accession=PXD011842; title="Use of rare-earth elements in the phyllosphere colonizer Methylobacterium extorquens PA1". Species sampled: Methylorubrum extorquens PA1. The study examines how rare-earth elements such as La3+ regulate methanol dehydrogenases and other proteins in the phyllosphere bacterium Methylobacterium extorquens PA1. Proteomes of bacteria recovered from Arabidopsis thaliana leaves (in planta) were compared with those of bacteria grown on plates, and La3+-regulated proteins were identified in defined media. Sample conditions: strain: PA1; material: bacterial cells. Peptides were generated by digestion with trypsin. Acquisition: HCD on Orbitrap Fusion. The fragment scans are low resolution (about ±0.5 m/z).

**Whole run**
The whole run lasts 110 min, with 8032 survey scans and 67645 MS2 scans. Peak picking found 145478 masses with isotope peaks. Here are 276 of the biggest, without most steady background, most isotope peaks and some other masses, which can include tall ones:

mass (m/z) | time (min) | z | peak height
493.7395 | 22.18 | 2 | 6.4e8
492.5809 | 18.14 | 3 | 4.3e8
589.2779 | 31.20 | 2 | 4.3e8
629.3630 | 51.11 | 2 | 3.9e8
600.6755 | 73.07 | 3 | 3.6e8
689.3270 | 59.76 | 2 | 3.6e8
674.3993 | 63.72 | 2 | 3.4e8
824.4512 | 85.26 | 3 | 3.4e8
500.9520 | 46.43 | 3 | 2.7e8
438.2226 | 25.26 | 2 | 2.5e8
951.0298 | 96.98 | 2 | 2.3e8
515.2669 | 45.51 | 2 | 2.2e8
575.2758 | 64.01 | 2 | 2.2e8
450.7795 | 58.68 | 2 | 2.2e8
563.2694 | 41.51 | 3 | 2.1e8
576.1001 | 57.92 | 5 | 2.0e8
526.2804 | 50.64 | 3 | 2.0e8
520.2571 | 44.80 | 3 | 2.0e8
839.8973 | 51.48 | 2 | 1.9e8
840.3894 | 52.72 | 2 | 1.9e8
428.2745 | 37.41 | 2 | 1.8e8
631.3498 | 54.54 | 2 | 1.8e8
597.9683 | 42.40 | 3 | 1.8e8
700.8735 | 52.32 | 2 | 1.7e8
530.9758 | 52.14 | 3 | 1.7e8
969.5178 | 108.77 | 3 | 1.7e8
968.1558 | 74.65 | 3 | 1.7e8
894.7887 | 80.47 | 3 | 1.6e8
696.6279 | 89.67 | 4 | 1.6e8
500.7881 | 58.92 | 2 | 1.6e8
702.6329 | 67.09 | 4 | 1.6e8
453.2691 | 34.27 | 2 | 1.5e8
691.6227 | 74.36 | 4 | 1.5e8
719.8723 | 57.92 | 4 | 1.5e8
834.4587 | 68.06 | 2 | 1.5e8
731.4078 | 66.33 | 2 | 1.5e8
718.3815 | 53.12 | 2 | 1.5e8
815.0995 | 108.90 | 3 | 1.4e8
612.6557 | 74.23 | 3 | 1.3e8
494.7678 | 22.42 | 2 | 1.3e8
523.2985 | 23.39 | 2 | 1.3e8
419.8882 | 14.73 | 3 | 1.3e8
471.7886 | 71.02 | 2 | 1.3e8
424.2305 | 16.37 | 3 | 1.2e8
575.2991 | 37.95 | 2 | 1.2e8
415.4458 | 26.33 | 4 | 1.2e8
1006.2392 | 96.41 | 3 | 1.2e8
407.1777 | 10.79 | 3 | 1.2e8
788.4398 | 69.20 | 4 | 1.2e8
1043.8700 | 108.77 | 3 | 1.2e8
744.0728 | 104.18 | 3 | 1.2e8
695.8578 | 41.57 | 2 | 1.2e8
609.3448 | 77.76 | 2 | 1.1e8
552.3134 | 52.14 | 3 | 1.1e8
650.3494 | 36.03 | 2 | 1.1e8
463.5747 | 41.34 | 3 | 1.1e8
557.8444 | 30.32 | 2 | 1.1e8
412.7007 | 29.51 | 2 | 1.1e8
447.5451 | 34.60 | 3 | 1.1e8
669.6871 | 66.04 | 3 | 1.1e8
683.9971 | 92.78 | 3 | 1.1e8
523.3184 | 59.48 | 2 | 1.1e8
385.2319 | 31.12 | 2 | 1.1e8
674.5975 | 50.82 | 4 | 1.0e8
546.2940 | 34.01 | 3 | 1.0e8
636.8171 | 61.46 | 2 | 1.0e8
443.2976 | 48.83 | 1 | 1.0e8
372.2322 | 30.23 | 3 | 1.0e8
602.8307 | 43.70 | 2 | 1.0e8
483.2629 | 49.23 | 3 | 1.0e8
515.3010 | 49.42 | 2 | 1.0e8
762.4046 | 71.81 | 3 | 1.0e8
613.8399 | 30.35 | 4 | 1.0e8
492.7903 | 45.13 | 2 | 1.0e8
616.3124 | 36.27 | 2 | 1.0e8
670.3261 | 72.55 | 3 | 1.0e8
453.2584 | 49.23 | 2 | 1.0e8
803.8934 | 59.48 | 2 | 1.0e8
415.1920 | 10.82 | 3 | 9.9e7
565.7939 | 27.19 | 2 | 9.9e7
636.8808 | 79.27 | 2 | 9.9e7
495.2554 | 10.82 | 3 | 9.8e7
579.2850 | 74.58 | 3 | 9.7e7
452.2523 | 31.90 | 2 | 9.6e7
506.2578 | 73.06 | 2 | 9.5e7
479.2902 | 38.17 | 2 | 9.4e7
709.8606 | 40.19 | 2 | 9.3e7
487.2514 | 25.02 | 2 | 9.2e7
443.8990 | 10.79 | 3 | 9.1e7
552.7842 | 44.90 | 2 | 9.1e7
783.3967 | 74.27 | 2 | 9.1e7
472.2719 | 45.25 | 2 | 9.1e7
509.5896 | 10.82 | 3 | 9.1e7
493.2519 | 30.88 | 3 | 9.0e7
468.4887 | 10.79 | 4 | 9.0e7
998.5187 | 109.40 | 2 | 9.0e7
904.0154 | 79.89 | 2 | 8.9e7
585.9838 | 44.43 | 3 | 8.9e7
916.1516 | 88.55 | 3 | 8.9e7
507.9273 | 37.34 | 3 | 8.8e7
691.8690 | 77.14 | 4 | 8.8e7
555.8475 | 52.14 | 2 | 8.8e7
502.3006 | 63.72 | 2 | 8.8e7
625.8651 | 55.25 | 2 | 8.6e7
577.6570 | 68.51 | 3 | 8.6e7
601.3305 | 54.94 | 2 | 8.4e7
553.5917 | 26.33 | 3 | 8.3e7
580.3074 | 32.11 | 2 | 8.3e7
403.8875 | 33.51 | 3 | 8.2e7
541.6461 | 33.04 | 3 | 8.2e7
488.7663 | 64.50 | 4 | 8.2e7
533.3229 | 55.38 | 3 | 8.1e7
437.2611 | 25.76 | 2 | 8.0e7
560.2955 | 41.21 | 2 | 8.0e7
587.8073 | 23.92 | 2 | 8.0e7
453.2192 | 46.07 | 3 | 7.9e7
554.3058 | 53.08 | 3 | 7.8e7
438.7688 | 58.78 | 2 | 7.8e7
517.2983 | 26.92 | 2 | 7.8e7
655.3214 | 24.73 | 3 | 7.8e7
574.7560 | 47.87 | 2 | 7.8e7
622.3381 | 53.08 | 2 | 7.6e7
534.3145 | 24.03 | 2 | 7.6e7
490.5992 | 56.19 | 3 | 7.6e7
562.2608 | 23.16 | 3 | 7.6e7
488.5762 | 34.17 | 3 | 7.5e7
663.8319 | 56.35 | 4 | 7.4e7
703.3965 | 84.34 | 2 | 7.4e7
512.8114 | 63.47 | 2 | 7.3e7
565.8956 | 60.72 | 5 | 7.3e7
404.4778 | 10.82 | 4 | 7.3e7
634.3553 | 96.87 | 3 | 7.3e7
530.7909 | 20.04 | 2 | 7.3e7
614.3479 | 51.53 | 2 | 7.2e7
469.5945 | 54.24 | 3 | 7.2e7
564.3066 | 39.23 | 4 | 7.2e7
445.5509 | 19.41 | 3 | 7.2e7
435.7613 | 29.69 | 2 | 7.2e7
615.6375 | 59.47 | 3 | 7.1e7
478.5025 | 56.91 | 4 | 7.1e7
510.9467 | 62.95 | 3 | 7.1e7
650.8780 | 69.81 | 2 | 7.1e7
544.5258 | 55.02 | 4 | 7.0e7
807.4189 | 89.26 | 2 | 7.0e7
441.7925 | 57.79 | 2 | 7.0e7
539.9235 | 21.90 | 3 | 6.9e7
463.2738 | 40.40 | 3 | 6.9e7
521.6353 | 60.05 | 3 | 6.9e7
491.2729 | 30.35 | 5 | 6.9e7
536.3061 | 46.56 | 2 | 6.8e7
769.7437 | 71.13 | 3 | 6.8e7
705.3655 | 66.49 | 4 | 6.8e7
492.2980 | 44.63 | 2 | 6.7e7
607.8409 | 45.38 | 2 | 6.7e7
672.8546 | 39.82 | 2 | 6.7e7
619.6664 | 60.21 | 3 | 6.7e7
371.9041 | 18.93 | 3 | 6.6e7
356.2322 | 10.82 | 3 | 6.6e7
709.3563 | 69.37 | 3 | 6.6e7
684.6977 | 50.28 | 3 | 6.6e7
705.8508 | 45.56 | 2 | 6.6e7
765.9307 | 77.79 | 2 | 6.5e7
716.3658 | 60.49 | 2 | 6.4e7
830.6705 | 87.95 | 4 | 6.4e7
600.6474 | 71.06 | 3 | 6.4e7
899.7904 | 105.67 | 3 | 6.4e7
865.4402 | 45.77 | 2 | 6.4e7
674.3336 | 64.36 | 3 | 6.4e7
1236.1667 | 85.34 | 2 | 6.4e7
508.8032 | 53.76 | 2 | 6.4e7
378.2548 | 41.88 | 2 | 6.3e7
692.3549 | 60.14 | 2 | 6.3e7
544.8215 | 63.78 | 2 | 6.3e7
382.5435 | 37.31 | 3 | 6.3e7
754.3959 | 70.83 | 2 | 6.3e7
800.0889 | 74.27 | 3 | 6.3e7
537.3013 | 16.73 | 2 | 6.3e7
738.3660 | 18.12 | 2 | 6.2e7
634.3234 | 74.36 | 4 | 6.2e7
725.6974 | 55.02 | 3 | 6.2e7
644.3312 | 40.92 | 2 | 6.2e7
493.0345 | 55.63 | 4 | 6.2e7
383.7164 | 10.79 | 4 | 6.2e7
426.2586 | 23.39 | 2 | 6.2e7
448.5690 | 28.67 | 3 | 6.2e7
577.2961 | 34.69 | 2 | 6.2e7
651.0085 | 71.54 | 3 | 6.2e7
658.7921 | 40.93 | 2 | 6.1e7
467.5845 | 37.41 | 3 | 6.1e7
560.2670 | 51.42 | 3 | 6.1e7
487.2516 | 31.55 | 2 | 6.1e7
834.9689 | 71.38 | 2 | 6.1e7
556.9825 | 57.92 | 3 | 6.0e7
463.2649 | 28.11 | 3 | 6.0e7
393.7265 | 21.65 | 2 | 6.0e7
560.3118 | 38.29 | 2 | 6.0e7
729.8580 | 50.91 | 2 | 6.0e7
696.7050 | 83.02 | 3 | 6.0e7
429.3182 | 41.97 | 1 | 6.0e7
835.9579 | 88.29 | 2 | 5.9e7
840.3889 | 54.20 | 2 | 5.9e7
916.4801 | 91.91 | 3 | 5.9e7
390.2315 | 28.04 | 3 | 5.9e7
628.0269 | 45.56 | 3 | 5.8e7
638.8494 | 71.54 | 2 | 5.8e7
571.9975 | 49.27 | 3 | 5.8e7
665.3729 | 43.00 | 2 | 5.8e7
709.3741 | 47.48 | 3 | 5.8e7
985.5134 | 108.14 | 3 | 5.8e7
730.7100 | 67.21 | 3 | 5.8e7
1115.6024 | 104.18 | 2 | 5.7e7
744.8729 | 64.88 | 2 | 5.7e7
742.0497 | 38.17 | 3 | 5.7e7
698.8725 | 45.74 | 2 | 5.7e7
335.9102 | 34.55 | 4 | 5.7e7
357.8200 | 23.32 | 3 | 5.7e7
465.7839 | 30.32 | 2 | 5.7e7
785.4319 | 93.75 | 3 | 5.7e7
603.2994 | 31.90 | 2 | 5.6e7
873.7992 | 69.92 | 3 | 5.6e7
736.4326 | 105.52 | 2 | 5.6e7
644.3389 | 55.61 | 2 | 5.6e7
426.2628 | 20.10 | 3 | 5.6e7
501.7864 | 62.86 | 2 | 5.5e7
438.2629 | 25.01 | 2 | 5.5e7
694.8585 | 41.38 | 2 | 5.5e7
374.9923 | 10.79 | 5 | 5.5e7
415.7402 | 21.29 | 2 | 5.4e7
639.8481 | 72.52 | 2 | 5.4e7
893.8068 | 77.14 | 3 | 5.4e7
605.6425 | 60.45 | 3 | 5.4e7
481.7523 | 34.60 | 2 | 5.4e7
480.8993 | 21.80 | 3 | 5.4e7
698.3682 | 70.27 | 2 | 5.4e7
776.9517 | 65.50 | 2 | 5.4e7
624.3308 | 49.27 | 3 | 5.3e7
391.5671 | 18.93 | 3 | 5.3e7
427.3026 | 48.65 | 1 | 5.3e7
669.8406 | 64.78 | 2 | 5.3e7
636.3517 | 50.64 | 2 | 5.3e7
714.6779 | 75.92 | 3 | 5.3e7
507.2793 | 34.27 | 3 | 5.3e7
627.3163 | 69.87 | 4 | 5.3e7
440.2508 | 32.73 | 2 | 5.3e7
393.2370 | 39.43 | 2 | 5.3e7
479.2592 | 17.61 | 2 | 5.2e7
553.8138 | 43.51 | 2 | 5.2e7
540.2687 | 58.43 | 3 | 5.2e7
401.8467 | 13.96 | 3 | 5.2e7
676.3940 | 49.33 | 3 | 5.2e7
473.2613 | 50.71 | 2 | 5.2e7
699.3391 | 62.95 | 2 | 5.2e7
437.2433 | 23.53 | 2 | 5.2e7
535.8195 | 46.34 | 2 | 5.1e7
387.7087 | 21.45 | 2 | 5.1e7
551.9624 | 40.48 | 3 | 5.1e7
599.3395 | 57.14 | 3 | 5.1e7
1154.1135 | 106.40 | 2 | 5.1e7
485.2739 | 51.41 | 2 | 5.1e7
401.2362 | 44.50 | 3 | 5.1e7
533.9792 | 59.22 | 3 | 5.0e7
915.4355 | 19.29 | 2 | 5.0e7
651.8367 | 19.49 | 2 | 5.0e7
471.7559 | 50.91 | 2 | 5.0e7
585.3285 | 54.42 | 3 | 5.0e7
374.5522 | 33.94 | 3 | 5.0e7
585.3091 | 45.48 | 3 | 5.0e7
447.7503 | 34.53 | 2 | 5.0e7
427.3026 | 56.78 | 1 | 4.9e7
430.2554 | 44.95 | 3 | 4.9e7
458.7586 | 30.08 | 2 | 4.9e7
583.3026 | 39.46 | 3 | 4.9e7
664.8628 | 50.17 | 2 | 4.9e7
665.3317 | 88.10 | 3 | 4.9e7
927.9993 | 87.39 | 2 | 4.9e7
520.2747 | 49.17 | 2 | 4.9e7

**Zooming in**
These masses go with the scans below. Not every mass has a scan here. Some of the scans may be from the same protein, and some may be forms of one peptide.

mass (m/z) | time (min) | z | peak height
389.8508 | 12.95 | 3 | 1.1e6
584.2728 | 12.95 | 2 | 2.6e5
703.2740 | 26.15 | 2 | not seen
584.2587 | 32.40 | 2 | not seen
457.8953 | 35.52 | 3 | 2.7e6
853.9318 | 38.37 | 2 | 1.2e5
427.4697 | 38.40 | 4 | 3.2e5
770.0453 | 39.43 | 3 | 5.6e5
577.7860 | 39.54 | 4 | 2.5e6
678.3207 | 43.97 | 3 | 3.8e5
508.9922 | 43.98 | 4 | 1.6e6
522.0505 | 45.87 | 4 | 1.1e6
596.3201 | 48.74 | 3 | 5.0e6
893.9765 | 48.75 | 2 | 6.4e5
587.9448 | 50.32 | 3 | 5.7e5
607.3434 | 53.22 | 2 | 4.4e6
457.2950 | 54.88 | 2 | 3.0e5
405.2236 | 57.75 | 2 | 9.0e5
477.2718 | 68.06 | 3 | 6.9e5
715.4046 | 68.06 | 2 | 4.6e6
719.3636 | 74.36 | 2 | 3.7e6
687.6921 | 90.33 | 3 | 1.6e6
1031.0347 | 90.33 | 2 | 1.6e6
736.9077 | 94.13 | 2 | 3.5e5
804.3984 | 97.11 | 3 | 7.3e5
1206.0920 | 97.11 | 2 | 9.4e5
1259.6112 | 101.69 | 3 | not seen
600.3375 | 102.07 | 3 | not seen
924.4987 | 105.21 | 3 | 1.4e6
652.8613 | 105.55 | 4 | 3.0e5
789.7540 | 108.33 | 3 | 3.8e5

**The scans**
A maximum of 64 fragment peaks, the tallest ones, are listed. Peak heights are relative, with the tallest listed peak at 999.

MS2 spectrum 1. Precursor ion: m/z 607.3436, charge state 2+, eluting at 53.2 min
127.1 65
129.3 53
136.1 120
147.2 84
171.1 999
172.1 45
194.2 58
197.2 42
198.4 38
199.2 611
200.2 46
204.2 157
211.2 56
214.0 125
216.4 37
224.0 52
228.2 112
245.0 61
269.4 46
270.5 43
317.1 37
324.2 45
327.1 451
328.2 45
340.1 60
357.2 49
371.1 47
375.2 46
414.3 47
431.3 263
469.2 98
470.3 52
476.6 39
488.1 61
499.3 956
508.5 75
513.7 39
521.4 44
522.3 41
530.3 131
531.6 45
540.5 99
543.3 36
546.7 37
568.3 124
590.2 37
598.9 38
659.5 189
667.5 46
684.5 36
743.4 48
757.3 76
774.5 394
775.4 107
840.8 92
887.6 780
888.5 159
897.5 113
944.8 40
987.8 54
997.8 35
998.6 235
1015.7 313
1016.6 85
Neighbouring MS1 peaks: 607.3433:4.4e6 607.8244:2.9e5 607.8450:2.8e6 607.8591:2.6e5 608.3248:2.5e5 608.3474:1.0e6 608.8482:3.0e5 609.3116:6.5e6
Match: VVQLDEVNLGK (confidence 0.99)
Peak identities: 129.3 is y1-18 | 147.2 is y1 | 171.1 is a2 | 199.2 is b2 | 204.2 is y2 | 327.1 is b3 | 414.3 is y4-17 | 431.3 is y4 | 499.3 is y9-18(2+) | 508.5 is y9(2+) | 530.3 is y5 | 659.5 is y6 | 667.5 is b6-17 | 684.5 is b6 | 774.5 is y7 | 775.4 is y7 isotope | 887.6 is y8 | 888.5 is y8 isotope | 897.5 is b8 | 998.6 is y9-17 | 1015.7 is y9 | 1016.6 is y9 isotope

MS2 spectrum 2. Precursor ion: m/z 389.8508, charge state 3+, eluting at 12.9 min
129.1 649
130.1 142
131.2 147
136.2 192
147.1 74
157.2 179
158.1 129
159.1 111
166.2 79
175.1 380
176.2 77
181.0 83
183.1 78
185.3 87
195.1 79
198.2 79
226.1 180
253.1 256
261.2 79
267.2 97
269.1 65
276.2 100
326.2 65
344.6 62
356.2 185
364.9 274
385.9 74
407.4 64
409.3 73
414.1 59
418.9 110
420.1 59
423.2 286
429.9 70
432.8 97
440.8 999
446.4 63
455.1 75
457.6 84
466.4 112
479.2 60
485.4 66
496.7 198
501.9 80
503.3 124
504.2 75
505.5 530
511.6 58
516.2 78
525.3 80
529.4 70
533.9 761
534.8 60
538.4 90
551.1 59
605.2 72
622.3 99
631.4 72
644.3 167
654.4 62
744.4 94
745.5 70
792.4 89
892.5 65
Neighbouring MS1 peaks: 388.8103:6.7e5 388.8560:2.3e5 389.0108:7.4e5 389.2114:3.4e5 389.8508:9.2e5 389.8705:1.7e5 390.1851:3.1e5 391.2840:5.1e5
Match: TGEARDDFTR (confidence 0.99)
Peak identities: 131.2 is a2 | 157.2 is y1-18 | 175.1 is y1 | 276.2 is y2 | 356.2 is y9(3+) | 423.2 is y3 | 440.8 is y7(2+) | 505.5 is y8(2+) | 533.9 is y9(2+) | 538.4 is y4 | 892.5 is b8

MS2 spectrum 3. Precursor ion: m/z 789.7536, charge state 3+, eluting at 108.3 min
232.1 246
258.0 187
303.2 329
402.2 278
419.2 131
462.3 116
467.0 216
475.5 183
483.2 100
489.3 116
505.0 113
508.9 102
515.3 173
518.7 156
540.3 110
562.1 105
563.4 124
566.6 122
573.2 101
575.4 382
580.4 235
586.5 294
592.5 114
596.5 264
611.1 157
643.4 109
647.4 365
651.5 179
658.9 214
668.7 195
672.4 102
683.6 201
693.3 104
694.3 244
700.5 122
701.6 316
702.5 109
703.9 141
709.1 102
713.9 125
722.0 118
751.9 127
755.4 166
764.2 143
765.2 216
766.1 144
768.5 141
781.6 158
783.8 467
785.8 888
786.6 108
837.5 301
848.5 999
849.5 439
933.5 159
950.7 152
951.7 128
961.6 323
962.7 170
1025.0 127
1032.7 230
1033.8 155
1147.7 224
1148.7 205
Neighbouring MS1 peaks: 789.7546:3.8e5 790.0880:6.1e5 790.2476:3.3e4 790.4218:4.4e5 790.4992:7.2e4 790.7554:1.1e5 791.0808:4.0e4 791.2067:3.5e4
Match: GSHNAILSGIQAADAIFDALVAGR (confidence 0.99)
Peak identities: 232.1 is y2 | 303.2 is y3 | 402.2 is y4 | 419.2 is b9(2+) | 515.3 is y5 | 563.4 is b6-17 | 575.4 is b12(2+) | 580.4 is b6 | 586.5 is y6 | 611.1 is b13(2+) | 668.7 is b14(2+) | 693.3 is b7 | 701.6 is y7 | 702.5 is y7 isotope | 703.9 is b15(2+) | 783.8 is p-18(3+) | 837.5 is b9 | 848.5 is y8 | 849.5 is y8 isotope | 933.5 is b10-17 | 950.7 is b10 | 961.6 is y9 | 962.7 is y9 isotope | 1032.7 is y10 | 1033.8 is y10 isotope | 1147.7 is y11 | 1148.7 is y11 isotope

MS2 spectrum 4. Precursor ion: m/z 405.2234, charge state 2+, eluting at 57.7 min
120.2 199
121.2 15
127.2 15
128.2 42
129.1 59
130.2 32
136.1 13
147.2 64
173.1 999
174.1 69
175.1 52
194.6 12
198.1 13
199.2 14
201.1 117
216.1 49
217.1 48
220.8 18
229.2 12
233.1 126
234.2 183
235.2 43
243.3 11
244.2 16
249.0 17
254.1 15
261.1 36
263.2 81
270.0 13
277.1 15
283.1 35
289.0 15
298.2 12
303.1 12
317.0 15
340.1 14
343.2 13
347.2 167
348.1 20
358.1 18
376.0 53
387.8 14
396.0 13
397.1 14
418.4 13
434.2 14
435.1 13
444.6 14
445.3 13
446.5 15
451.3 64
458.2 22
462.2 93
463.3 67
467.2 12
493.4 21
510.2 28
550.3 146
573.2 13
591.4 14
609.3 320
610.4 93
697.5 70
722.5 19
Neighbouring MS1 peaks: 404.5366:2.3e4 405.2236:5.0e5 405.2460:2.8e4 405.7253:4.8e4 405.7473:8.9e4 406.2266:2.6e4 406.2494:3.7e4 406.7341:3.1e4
Match: none found

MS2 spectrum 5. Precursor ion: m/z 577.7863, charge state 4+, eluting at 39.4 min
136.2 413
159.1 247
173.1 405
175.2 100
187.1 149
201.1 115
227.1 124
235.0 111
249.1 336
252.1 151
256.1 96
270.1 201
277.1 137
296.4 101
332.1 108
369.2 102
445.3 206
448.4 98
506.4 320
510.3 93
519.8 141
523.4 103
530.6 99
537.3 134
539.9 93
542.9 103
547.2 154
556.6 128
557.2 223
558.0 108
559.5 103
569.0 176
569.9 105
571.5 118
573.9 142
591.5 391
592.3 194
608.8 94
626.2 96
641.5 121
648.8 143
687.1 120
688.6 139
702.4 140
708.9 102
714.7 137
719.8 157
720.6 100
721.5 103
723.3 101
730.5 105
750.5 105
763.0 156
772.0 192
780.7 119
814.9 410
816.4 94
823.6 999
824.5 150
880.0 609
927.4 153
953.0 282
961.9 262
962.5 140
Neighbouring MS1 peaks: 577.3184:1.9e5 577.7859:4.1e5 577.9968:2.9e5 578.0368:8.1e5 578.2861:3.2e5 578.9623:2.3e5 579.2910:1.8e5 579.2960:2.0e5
Match: LSSVYLSNTNHEEDQPPHLK (confidence 0.99)
Peak identities: 136.2 is Imm-Y | 173.1 is a2 | 201.1 is b2 | 270.1 is b3-18 | 296.4 is y5(2+) | 369.2 is b4-18 | 591.5 is y5 | 608.8 is b11(2+) | 702.4 is y6-17 | 750.5 is b7 | 816.4 is y7-18 | 823.6 is y14(2+) | 880.0 is y15(2+)

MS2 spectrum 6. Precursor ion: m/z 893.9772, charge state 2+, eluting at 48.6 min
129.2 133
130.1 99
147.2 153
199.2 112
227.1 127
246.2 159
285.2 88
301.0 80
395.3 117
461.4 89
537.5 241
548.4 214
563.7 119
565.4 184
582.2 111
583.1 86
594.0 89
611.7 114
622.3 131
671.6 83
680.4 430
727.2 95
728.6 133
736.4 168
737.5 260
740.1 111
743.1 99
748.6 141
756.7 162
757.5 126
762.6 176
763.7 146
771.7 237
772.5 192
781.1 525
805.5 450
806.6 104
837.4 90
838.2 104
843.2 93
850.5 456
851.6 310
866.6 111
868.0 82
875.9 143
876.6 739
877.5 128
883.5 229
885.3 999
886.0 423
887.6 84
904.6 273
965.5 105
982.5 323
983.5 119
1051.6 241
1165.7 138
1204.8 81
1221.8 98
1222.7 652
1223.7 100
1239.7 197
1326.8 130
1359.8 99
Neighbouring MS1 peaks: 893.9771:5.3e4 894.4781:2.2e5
Match: LLSNHGNFVGSLSNTVK (confidence 0.99)
Peak identities: 129.2 is y1-18 | 147.2 is y1 | 199.2 is a2 | 227.1 is b2 | 246.2 is y2 | 461.4 is y4 | 548.4 is y5 | 565.4 is b5 | 622.3 is b6 | 680.4 is y13(2+) | 736.4 is b7 | 737.5 is y14(2+) | 748.6 is y7 | 781.1 is y15(2+) | 805.5 is y8 | 806.6 is y8 isotope | 883.5 is b8 | 885.3 is p-18(2+) | 904.6 is y9 | 965.5 is b9-17 | 982.5 is b9 | 983.5 is b9 isotope | 1051.6 is y10 | 1165.7 is y11 | 1222.7 is y12 | 1223.7 is y12 isotope | 1239.7 is b12 | 1326.8 is b13 | 1359.8 is y13

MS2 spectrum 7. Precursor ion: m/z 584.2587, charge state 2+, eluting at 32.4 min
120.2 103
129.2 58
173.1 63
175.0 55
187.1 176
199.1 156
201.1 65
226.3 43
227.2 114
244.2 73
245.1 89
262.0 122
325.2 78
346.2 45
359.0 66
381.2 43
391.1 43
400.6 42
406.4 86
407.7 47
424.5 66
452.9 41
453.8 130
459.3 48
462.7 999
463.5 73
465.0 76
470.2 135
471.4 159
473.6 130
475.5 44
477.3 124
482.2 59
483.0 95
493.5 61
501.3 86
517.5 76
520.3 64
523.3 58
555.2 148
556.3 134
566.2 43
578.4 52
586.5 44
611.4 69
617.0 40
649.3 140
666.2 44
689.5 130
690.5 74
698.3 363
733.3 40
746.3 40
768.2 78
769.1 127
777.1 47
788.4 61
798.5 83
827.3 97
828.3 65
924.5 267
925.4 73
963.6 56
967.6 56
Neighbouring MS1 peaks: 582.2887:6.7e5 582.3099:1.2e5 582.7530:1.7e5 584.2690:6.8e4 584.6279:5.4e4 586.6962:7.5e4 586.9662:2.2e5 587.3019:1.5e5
Match: SGVPESEC[+57.0215]FR (confidence 0.99)
Peak identities: 120.2 is Imm-F | 175.0 is y1 | 244.2 is b3 | 453.8 is y7-18(2+) | 462.7 is y7(2+) | 470.2 is b5 | 482.2 is y3 | 611.4 is y4 | 698.3 is y5 | 827.3 is y6 | 924.5 is y7 | 925.4 is y7 isotope

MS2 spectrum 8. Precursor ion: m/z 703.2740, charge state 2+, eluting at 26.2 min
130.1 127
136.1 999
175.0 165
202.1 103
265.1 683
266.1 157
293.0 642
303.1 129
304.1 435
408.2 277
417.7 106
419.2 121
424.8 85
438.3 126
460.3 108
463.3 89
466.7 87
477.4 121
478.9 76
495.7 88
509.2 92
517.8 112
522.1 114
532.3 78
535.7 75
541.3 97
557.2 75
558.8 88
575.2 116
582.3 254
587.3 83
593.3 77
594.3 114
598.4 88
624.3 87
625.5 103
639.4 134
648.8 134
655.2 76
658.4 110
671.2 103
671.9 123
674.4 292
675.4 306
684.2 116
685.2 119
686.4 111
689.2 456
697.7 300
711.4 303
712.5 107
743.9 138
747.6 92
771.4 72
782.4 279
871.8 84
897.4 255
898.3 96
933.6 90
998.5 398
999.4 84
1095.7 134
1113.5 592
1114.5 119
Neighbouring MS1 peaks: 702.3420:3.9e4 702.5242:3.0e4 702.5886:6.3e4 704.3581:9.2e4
Match: YEDTDAEYDER (confidence 0.99)
Peak identities: 175.0 is y1 | 265.1 is a2 | 293.0 is b2 | 304.1 is y2 | 408.2 is b3 | 419.2 is y3 | 509.2 is b4 | 557.2 is y9(2+) | 582.3 is y4 | 624.3 is b5 | 711.4 is y5 | 712.5 is y5 isotope | 782.4 is y6 | 897.4 is y7 | 898.3 is y7 isotope | 998.5 is y8 | 999.4 is y8 isotope | 1113.5 is y9 | 1114.5 is y9 isotope

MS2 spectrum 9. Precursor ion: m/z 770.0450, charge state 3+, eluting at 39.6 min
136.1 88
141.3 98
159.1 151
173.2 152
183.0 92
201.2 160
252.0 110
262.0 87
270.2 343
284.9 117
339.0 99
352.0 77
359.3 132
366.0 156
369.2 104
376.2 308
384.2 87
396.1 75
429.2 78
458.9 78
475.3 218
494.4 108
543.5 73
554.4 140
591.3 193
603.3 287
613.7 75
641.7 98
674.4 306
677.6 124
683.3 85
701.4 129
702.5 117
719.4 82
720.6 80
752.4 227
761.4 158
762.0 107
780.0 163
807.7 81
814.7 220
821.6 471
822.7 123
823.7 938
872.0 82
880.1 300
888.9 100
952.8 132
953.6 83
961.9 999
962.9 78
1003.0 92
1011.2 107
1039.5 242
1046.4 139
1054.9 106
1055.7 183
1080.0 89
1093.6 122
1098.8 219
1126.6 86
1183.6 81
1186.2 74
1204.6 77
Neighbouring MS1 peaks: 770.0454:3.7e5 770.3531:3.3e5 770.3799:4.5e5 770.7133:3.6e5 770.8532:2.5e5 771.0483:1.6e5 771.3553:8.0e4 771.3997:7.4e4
Same neutral mass as scan 5, at another charge and at about the same time. Recurring here: scan 5's b2, y5, y14(2+) and y15(2+).
Match: LSSVYLSNTNHEEDQPPHLK (confidence 0.99)
Peak identities: 136.1 is Imm-Y | 173.2 is a2 | 183.0 is b2-18 | 201.2 is b2 | 270.2 is b3-18 | 359.3 is a4 | 369.2 is b4-18 | 494.4 is y4 | 543.5 is y14-18(3+) | 591.3 is y5 | 674.4 is y17(3+) | 701.4 is y6-18 | 719.4 is y6 | 780.0 is y13(2+) | 823.7 is y14(2+) | 880.1 is y15(2+) | 961.9 is y16(2+) | 1011.2 is y17(2+) | 1054.9 is y18(2+)

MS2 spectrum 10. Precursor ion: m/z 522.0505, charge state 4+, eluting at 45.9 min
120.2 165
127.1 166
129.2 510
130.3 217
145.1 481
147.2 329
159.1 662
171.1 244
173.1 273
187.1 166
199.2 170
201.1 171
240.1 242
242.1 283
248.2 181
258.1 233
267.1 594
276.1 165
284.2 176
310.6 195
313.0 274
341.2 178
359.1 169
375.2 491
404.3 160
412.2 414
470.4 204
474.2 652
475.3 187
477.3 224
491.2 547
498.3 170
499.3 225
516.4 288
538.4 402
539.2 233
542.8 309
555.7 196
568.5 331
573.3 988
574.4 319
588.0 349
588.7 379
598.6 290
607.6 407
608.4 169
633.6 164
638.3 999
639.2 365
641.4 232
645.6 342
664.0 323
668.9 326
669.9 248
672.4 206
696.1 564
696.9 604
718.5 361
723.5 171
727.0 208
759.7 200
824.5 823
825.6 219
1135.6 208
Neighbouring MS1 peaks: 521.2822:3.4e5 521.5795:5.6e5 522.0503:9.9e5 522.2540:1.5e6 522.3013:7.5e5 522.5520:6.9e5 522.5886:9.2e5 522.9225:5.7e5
Match: LKQLSAEKGEELSVVVVEK (confidence 0.99)
Peak identities: 129.2 is y1-18 | 147.2 is y1 | 242.1 is b2 or b4(2+) | 258.1 is y2-18 | 276.1 is y2 | 375.2 is y3 | 474.2 is y4 | 475.3 is y4 isotope | 542.8 is b10(2+) | 573.3 is y5 | 574.4 is y5 isotope | 607.6 is b11(2+) | 641.4 is b6 | 664.0 is b12(2+) | 672.4 is y6

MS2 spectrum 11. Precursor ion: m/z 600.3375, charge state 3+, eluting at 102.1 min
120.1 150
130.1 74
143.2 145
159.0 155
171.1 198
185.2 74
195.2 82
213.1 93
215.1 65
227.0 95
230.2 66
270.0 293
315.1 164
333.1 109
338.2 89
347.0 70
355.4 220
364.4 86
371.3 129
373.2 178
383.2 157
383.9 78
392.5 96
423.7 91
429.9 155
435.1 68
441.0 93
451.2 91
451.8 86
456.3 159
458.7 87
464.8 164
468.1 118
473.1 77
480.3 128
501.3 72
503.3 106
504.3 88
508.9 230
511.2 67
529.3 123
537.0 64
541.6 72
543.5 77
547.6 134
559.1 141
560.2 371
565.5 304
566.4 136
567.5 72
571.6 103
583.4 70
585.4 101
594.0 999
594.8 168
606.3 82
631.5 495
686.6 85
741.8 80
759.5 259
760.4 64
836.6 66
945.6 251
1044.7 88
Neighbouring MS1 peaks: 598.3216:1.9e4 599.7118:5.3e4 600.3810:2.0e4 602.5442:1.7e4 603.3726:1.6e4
Match: GIVLVSWVWQAGGIASR (confidence 0.99)
Peak identities: 143.2 is a2 | 159.0 is Imm-W | 171.1 is b2 | 270.0 is b3 | 315.1 is y3-18 | 333.1 is y3 | 383.2 is b4 | 473.1 is y9(2+) | 503.3 is y5 | 560.2 is y6 | 631.5 is y7 | 759.5 is y8 | 945.6 is y9 | 1044.7 is y10

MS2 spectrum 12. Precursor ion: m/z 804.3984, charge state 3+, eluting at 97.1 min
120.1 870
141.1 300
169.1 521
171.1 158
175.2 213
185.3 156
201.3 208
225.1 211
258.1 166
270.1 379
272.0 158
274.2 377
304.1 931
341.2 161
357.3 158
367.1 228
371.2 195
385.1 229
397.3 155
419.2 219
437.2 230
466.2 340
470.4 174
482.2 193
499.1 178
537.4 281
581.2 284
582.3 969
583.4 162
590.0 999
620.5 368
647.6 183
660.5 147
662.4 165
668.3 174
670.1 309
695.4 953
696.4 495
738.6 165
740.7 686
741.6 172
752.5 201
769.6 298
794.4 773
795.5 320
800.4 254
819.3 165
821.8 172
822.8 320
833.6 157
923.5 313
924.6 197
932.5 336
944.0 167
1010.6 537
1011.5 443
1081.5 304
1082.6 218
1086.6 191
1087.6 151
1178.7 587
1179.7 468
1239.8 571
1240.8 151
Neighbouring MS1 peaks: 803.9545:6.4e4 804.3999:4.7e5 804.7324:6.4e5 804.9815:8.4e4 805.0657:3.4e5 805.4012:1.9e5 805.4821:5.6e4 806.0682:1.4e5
Match: AEGLGVEIYPGFPASEVLYDER (confidence 0.99)
Peak identities: 120.1 is Imm-F | 175.2 is y1 | 258.1 is b3 | 304.1 is y2 | 371.2 is b4 | 419.2 is y3 | 582.3 is y4 | 583.4 is y4 isotope | 590.0 is y10(2+) | 695.4 is y5 | 696.4 is y5 isotope | 740.7 is y13(2+) | 769.6 is b8 | 794.4 is y6 | 795.5 is y6 isotope | 821.8 is y14(2+) | 923.5 is y7 | 924.6 is y7 isotope | 932.5 is b9 | 1010.6 is y8 | 1081.5 is y9 | 1082.6 is y9 isotope | 1086.6 is b11 | 1087.6 is b11 isotope | 1178.7 is y10 | 1179.7 is y10 isotope

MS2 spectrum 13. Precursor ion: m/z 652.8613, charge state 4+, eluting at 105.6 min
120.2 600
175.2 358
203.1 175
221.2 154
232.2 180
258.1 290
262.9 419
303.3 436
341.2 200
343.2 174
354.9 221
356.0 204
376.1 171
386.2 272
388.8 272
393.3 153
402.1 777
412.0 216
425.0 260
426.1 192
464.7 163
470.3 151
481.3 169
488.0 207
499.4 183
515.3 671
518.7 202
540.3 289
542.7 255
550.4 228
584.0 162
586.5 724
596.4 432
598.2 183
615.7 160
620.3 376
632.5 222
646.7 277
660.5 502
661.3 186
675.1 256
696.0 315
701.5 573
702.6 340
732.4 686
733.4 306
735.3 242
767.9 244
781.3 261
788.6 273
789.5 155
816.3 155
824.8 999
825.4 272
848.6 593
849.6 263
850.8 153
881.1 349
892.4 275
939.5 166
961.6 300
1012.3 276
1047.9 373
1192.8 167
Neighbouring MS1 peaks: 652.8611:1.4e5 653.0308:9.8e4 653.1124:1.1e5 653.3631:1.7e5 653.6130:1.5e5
Compared with scan 3, this peptide measures about 241.18 Da heavier. The peaks in common include that scan's y2, y3, y4, y5, y6, y7, y8 and y9. Shifted by that mass, divided by the ion's charge: scan 3's b12(2+) to 696.0 (b14(2+) here), b15(2+) to 824.8 (b17(2+) here).
Match: IKGSHNAILSGIQAADAIFDALVAGR (confidence 0.99)
Peak identities: 120.2 is Imm-F | 175.2 is y1 | 232.2 is y2 | 303.3 is y3 | 354.9 is b7(2+) | 386.2 is b4 | 402.1 is y4 | 425.0 is y8(2+) | 481.3 is y9(2+) | 515.3 is y5 | 550.4 is b17(3+) | 586.5 is y6 | 596.4 is b12(2+) | 620.3 is b6-17 | 660.5 is b13(2+) | 696.0 is b14(2+) | 701.5 is y7 | 702.6 is y7 isotope | 824.8 is b17(2+) | 848.6 is y8 | 849.6 is y8 isotope | 881.1 is b18(2+) | 961.6 is y9 | 1012.3 is b20(2+) | 1047.9 is b21(2+)

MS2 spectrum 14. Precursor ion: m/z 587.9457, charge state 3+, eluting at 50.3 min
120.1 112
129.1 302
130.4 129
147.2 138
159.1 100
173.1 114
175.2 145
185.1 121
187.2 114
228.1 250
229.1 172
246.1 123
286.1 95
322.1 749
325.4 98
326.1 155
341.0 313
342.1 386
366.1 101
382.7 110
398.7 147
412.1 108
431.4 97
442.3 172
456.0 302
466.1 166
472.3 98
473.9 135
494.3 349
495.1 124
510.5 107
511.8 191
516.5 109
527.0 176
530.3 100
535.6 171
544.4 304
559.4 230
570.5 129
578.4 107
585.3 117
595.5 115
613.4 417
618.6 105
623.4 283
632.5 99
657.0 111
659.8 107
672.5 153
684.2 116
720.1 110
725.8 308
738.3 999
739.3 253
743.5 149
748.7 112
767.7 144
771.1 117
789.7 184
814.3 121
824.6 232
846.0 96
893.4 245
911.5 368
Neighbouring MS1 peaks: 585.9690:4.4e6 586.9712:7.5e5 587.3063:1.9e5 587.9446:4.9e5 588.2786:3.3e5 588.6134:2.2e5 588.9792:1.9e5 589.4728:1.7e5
Match: LSHQFPGGSIDEGDFR (confidence 0.99)
Peak identities: 120.1 is Imm-F | 173.1 is a2 | 175.2 is y1 | 322.1 is y2 | 456.0 is b9(2+) | 494.3 is y4 | 495.1 is y4 isotope | 527.0 is y10(2+) | 570.5 is b11(2+) | 613.4 is b5 | 623.4 is y5 | 738.3 is y6 | 739.3 is y6 isotope | 824.6 is b8 | 911.5 is b9

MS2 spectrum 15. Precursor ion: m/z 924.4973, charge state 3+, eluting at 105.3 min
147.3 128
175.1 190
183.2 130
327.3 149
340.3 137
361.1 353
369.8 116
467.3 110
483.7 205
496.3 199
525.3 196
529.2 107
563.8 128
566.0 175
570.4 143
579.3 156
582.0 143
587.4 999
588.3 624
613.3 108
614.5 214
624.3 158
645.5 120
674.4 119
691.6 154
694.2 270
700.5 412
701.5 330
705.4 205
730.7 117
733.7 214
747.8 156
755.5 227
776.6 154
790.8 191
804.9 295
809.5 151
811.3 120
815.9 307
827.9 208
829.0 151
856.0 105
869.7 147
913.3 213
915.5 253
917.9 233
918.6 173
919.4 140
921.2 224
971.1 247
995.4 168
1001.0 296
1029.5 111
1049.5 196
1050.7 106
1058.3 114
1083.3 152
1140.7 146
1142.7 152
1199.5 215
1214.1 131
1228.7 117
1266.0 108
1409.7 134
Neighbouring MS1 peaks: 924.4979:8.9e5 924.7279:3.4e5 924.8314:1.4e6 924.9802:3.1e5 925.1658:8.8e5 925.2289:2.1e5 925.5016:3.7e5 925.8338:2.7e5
Match: GGEVGAHILSGAVVDPLGLDTLLPEWR (confidence 0.90)
Peak identities: 175.1 is y1 | 361.1 is y2 | 525.3 is b12(2+) | 566.0 is b13-18(2+) | 587.4 is y4 | 624.3 is b14(2+) | 700.5 is y5 | 705.4 is y12(2+) | 730.7 is b16(2+) | 815.9 is b18(2+) | 918.6 is p-18(3+) | 971.1 is b21-18(2+) | 1029.5 is y8 | 1049.5 is b12 | 1050.7 is b12 isotope | 1142.7 is y9 | 1199.5 is y10 | 1409.7 is y12

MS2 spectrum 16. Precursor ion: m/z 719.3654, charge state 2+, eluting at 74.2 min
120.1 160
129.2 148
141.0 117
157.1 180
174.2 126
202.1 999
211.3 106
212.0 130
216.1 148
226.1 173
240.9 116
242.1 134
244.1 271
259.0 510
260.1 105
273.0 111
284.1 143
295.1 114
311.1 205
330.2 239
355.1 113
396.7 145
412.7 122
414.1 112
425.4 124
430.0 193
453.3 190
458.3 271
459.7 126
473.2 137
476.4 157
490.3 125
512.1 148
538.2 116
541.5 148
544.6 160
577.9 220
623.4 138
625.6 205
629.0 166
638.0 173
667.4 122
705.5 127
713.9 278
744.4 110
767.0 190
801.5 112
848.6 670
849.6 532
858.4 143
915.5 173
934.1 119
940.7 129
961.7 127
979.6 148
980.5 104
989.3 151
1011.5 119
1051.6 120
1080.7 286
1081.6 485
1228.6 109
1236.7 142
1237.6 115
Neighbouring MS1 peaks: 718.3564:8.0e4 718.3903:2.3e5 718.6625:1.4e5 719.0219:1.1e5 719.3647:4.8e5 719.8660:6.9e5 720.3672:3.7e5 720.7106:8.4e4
Match: NSGVTMPNVFFPK (confidence 0.99)
Peak identities: 120.1 is Imm-F | 174.2 is a2 | 202.1 is b2 | 226.1 is y2-18 | 242.1 is b3-17 | 244.1 is y2 | 259.0 is b3 | 330.2 is a4 | 490.3 is y8(2+) | 538.2 is y4 | 801.5 is b8 | 848.6 is y7 | 979.6 is y8 | 980.5 is y8 isotope | 1080.7 is y9 | 1236.7 is y11 | 1237.6 is y11 isotope

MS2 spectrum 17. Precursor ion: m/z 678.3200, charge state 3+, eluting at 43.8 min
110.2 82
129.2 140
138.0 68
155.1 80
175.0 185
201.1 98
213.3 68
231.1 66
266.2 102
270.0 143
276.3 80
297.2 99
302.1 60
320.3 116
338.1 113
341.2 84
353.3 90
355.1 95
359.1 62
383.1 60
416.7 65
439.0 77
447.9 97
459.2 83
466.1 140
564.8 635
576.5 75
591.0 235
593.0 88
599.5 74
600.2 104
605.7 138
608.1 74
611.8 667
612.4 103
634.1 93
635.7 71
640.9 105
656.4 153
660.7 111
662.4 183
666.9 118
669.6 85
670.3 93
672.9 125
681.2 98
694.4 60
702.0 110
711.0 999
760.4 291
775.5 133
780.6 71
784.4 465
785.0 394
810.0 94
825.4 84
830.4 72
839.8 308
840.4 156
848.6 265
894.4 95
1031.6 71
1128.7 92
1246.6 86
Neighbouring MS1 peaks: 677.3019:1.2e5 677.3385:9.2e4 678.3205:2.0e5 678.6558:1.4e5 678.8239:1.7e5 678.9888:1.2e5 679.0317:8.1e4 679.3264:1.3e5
Relative to scan 14, this peptide measures about 271.12 Da heavier. Shared peaks include scan 14's y1. Shifted by that mass, divided by the ion's charge: scan 14's y2 to 593.0 (y4 here), y5 to 894.4 (y7 here), y10(2+) to 662.4 (y12(2+) here).
Match: LSHQFPGGSIDEGDFRDR (confidence 0.99)
Peak identities: 110.2 is Imm-H | 175.0 is y1 | 201.1 is b2 | 297.2 is y4(2+) | 338.1 is b3 | 383.1 is y6(2+) | 466.1 is b4 | 593.0 is y4 | 605.7 is y10(2+) or y16-18(3+) | 611.8 is y16(3+) | 634.1 is y11(2+) | 640.9 is y17(3+) | 662.4 is y12(2+) | 702.0 is y13-18(2+) | 711.0 is y13(2+) | 775.5 is y14-18(2+) | 784.4 is y14(2+) | 839.8 is y15-18(2+) or y15-17(2+) | 848.6 is y15(2+) | 894.4 is y7

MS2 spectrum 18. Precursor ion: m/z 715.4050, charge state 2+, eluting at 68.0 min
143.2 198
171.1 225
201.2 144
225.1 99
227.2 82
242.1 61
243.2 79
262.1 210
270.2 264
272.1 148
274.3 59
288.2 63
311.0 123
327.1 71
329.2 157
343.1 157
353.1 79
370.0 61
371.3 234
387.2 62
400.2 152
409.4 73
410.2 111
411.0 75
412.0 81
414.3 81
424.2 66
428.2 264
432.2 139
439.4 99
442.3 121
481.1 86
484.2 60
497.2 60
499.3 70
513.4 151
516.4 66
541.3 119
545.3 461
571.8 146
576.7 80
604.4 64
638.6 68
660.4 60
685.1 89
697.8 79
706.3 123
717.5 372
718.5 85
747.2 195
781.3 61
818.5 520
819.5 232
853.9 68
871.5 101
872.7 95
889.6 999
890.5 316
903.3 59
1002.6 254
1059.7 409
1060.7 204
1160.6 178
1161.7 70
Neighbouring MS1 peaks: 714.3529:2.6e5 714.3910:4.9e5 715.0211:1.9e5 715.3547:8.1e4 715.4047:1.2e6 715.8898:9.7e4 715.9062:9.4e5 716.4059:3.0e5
Match: GIVTGIATGDLGISR (confidence 0.99)
Peak identities: 143.2 is a2 | 171.1 is b2 | 242.1 is a3 | 262.1 is y2 | 270.2 is b3 | 343.1 is a4 | 353.1 is b4-18 | 371.3 is b4 | 400.2 is a5 | 410.2 is b5-18 | 414.3 is y4-18 | 428.2 is b5 | 432.2 is y4 | 513.4 is a6 | 541.3 is b6 | 545.3 is y5 | 660.4 is y6 | 706.3 is p-18(2+) | 717.5 is y7 | 718.5 is y7 isotope | 818.5 is y8 | 819.5 is y8 isotope | 871.5 is y9-18 | 889.6 is y9 | 890.5 is y9 isotope | 1002.6 is y10 | 1059.7 is y11 | 1060.7 is y11 isotope | 1160.6 is y12 | 1161.7 is y12 isotope

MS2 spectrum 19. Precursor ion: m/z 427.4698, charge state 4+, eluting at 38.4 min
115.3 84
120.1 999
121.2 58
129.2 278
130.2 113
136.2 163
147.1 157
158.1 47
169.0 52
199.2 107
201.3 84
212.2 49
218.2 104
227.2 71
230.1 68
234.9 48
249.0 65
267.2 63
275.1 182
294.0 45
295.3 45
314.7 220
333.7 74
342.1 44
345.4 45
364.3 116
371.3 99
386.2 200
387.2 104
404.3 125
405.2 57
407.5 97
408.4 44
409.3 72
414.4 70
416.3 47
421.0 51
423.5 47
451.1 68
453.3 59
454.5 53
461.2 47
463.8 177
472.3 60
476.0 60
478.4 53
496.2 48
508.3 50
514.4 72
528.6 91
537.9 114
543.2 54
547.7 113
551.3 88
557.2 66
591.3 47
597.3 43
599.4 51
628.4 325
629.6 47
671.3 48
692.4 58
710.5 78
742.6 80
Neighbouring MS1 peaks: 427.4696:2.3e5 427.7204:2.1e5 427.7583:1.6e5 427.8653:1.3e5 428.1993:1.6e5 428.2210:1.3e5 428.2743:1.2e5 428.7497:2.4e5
Match: FKTHPMIAETFEGAK (confidence 0.99)
Peak identities: 120.1 is Imm-F | 147.1 is y1 | 201.3 is y2-17 | 218.2 is y2 | 275.1 is y3 | 386.2 is y4-18 or b10(3+) | 404.3 is y4 | 463.8 is b8(2+) | 514.4 is b4 | 528.6 is b9(2+) | 551.3 is y5 | 597.3 is y11(2+)

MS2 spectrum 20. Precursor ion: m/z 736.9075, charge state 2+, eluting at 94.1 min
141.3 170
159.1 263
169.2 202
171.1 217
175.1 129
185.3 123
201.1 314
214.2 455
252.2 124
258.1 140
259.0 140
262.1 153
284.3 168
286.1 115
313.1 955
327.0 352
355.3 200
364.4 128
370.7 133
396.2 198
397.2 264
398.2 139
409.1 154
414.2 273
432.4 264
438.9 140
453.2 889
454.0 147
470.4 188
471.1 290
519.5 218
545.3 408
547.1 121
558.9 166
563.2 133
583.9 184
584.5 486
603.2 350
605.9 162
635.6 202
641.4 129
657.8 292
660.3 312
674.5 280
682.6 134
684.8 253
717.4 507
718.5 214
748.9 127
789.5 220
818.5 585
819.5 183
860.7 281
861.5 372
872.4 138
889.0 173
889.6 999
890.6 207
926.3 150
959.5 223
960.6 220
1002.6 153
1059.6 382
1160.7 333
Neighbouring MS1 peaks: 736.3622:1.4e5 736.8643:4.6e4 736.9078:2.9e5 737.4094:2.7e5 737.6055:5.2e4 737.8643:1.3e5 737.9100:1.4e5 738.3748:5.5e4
Against scan 18, the neutral mass is about 43.01 Da heavier. Shared peaks include that scan's y5, y6, y7, y8, y9, y10, y11 and y12. Shifted by that mass: scan 18's b2 to 214.2, b3 to 313.1, b4 to 414.2, b5 to 471.1, b6 to 584.5.
Match: [+43.0058]-GIVTGIATGDLGISR (confidence 0.90)
Peak identities: 175.1 is y1 | 214.2 is b2 | 262.1 is y2 | 313.1 is b3 | 396.2 is b4-18 | 414.2 is b4 | 432.4 is y4 | 453.2 is b5-18 | 454.0 is b5-18 isotope | 471.1 is b5 | 545.3 is y5 | 584.5 is b6 | 660.3 is y6 | 717.4 is y7 | 718.5 is y7 isotope | 818.5 is y8 | 819.5 is y8 isotope | 889.6 is y9 | 890.6 is y9 isotope | 1002.6 is y10 | 1059.6 is y11 | 1160.7 is y12

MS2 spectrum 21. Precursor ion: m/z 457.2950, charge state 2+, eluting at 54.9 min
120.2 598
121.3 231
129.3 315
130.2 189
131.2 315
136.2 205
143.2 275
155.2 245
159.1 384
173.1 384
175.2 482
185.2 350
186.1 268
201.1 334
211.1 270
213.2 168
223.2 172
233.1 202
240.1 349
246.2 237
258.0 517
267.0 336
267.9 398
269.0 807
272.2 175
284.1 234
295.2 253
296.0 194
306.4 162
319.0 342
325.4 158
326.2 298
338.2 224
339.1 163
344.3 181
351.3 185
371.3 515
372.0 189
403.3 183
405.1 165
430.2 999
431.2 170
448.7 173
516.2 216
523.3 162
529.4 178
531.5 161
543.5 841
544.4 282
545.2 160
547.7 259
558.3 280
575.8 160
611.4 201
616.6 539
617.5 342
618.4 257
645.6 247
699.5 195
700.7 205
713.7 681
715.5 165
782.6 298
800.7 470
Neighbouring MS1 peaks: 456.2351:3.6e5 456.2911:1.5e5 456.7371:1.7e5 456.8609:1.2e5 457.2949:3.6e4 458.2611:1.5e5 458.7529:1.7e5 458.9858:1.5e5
Match: LSGLLIAAR (confidence 0.99)
Peak identities: 173.1 is a2 | 175.2 is y1 | 201.1 is b2 | 240.1 is b3-18 | 246.2 is y2 | 258.0 is b3 | 371.3 is b4 | 430.2 is y4 | 431.2 is y4 isotope | 543.5 is y5 | 544.4 is y5 isotope | 713.7 is y7 | 782.6 is y8-18 | 800.7 is y8

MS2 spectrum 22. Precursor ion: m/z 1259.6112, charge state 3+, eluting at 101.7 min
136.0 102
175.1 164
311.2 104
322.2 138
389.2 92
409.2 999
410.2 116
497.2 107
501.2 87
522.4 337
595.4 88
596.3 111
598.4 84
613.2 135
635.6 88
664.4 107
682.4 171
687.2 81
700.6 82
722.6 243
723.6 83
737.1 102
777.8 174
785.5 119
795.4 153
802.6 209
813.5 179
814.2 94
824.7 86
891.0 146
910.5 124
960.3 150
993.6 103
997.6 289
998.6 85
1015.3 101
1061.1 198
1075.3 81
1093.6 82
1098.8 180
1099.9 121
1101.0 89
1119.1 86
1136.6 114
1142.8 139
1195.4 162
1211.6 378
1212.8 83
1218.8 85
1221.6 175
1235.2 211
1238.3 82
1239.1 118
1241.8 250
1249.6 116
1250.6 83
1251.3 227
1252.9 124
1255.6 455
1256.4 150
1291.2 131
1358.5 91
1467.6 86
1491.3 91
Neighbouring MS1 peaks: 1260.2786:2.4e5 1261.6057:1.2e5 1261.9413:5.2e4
Match: QAGAATLSLPSNESYAAMQTGAC[+57.0215]DAVLTSSTSLISFR (confidence 0.90)
Peak identities: 136.0 is Imm-Y | 175.1 is y1 | 311.2 is b4-17 | 322.2 is y2 | 409.2 is y3 | 410.2 is y3 isotope | 522.4 is y4 | 595.4 is b7-18 | 596.3 is b7-17 | 613.2 is b7 | 635.6 is y5 | 682.4 is b8-18 | 722.6 is y6 | 723.6 is y6 isotope | 785.5 is a9 | 795.4 is b9-18 | 813.5 is b9 | 910.5 is y8 or b10 | 997.6 is y9 or b11 | 1061.1 is b22(2+) | 1093.6 is b12-18 | 1098.8 is y10 | 1099.9 is y10 isotope | 1211.6 is y11 | 1212.8 is y11 isotope

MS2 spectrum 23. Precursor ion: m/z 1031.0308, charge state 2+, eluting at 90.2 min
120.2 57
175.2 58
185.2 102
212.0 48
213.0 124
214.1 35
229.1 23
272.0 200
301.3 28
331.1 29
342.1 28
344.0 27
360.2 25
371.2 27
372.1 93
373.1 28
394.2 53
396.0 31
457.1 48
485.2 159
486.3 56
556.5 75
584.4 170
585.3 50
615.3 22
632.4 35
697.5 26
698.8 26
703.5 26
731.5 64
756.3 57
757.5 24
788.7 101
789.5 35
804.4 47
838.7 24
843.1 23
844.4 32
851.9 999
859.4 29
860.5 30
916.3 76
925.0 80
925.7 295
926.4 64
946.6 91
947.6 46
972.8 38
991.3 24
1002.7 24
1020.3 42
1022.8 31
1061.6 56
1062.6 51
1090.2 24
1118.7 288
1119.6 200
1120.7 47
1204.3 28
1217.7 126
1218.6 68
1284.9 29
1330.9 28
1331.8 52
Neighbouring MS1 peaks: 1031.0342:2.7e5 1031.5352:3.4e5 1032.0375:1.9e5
Match: LVFPGGC[+57.0215]LVGDSAGFVNVPR (confidence 0.99)
Peak identities: 120.2 is Imm-F | 175.2 is y1 | 185.2 is a2 | 213.0 is b2 | 272.0 is y2 | 360.2 is b3 | 371.2 is y3 | 485.2 is y4 | 584.4 is y5 | 585.3 is y5 isotope | 703.5 is a7 | 788.7 is y7 | 789.5 is y7 isotope | 844.4 is b8 | 859.4 is y8 | 925.7 is b9-18 | 946.6 is y9 | 947.6 is y9 isotope | 1061.6 is y10 | 1118.7 is y11 | 1119.6 is y11 isotope | 1217.7 is y12 | 1218.6 is y12 isotope

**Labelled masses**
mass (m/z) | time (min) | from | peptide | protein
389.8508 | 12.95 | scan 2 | TGEARDDFTR | Electron transfer flavoprotein-ubiquinone oxidoreductase (A0AAX3WCS3)
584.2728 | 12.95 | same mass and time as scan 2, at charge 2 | TGEARDDFTR | Electron transfer flavoprotein-ubiquinone oxidoreductase (A0AAX3WCS3)
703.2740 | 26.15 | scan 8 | YEDTDAEYDER | ATPase (A0AAX3WJN0)
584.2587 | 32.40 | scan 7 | SGVPESEC[+57.0215]FR | ATPase (A0AAX3WJN0)
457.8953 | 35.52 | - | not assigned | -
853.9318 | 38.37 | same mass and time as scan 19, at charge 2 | FKTHPMIAETFEGAK | Electron transfer flavoprotein-ubiquinone oxidoreductase (A0AAX3WCS3)
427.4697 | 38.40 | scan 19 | FKTHPMIAETFEGAK | Electron transfer flavoprotein-ubiquinone oxidoreductase (A0AAX3WCS3)
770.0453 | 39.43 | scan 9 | LSSVYLSNTNHEEDQPPHLK | Electron transfer flavoprotein-ubiquinone oxidoreductase (A0AAX3WCS3)
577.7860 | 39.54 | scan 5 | LSSVYLSNTNHEEDQPPHLK | Electron transfer flavoprotein-ubiquinone oxidoreductase (A0AAX3WCS3)
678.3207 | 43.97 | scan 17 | LSHQFPGGSIDEGDFRDR | dctP
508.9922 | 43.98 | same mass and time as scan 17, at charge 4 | LSHQFPGGSIDEGDFRDR | dctP
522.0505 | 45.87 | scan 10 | LKQLSAEKGEELSVVVVEK | Electron transfer flavoprotein-ubiquinone oxidoreductase (A0AAX3WCS3)
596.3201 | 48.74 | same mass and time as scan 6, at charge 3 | LLSNHGNFVGSLSNTVK | Electron transfer flavoprotein-ubiquinone oxidoreductase (A0AAX3WCS3)
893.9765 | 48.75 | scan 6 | LLSNHGNFVGSLSNTVK | Electron transfer flavoprotein-ubiquinone oxidoreductase (A0AAX3WCS3)
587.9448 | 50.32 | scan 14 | LSHQFPGGSIDEGDFR | dctP
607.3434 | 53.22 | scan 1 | VVQLDEVNLGK | dctP
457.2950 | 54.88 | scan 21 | LSGLLIAAR | ATPase (A0AAX3WJN0)
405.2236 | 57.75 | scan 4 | not assigned | -
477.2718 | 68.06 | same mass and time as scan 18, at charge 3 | GIVTGIATGDLGISR | Electron transfer flavoprotein-ubiquinone oxidoreductase (A0AAX3WCS3)
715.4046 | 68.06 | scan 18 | GIVTGIATGDLGISR | Electron transfer flavoprotein-ubiquinone oxidoreductase (A0AAX3WCS3)
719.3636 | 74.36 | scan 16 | NSGVTMPNVFFPK | Electron transfer flavoprotein-ubiquinone oxidoreductase (A0AAX3WCS3)
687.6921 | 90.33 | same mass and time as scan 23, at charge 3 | LVFPGGC[+57.0215]LVGDSAGFVNVPR | Electron transfer flavoprotein-ubiquinone oxidoreductase (A0AAX3WCS3)
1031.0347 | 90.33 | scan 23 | LVFPGGC[+57.0215]LVGDSAGFVNVPR | Electron transfer flavoprotein-ubiquinone oxidoreductase (A0AAX3WCS3)
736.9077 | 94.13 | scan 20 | [+43.0058]-GIVTGIATGDLGISR | Electron transfer flavoprotein-ubiquinone oxidoreductase (A0AAX3WCS3)
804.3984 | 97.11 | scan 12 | AEGLGVEIYPGFPASEVLYDER | Electron transfer flavoprotein-ubiquinone oxidoreductase (A0AAX3WCS3)
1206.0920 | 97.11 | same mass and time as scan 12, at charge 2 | AEGLGVEIYPGFPASEVLYDER | Electron transfer flavoprotein-ubiquinone oxidoreductase (A0AAX3WCS3)
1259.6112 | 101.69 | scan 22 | QAGAATLSLPSNESYAAMQTGAC[+57.0215]DAVLTSSTSLISFR | dctP
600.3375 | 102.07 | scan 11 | GIVLVSWVWQAGGIASR | dctP
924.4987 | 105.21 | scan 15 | GGEVGAHILSGAVVDPLGLDTLLPEWR | Electron transfer flavoprotein-ubiquinone oxidoreductase (A0AAX3WCS3)
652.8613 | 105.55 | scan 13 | IKGSHNAILSGIQAADAIFDALVAGR | Electron transfer flavoprotein-ubiquinone oxidoreductase (A0AAX3WCS3)
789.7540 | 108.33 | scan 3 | GSHNAILSGIQAADAIFDALVAGR | Electron transfer flavoprotein-ubiquinone oxidoreductase (A0AAX3WCS3)

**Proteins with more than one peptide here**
- Scans 1, 11, 14, 17 and 22: 5 peptides of C4-dicarboxylate ABC transporter (dctP, A0A1S1P477, Methylorubrum extorquens). These scans cover residues 34-51, 145-161, 189-225 and 299-309 of its 340 residues.
- Scans 2, 3, 5, 6, 9, 10, 12, 13, 15, 16, 18, 19, 20 and 23: 12 peptides of Electron transfer flavoprotein-ubiquinone oxidoreductase (KEC54_23795, A0AAX3WCS3, Methylorubrum extorquens). These scans cover residues 29-74, 96-125, 131-177, 285-299, 319-364 and 458-477 of its 557 residues.
- Scans 7, 8 and 21: 3 peptides of ATPase (KEC54_00655, A0AAX3WJN0, Methylorubrum extorquens). These scans cover residues 85-94, 227-235 and 460-470 of its 514 residues.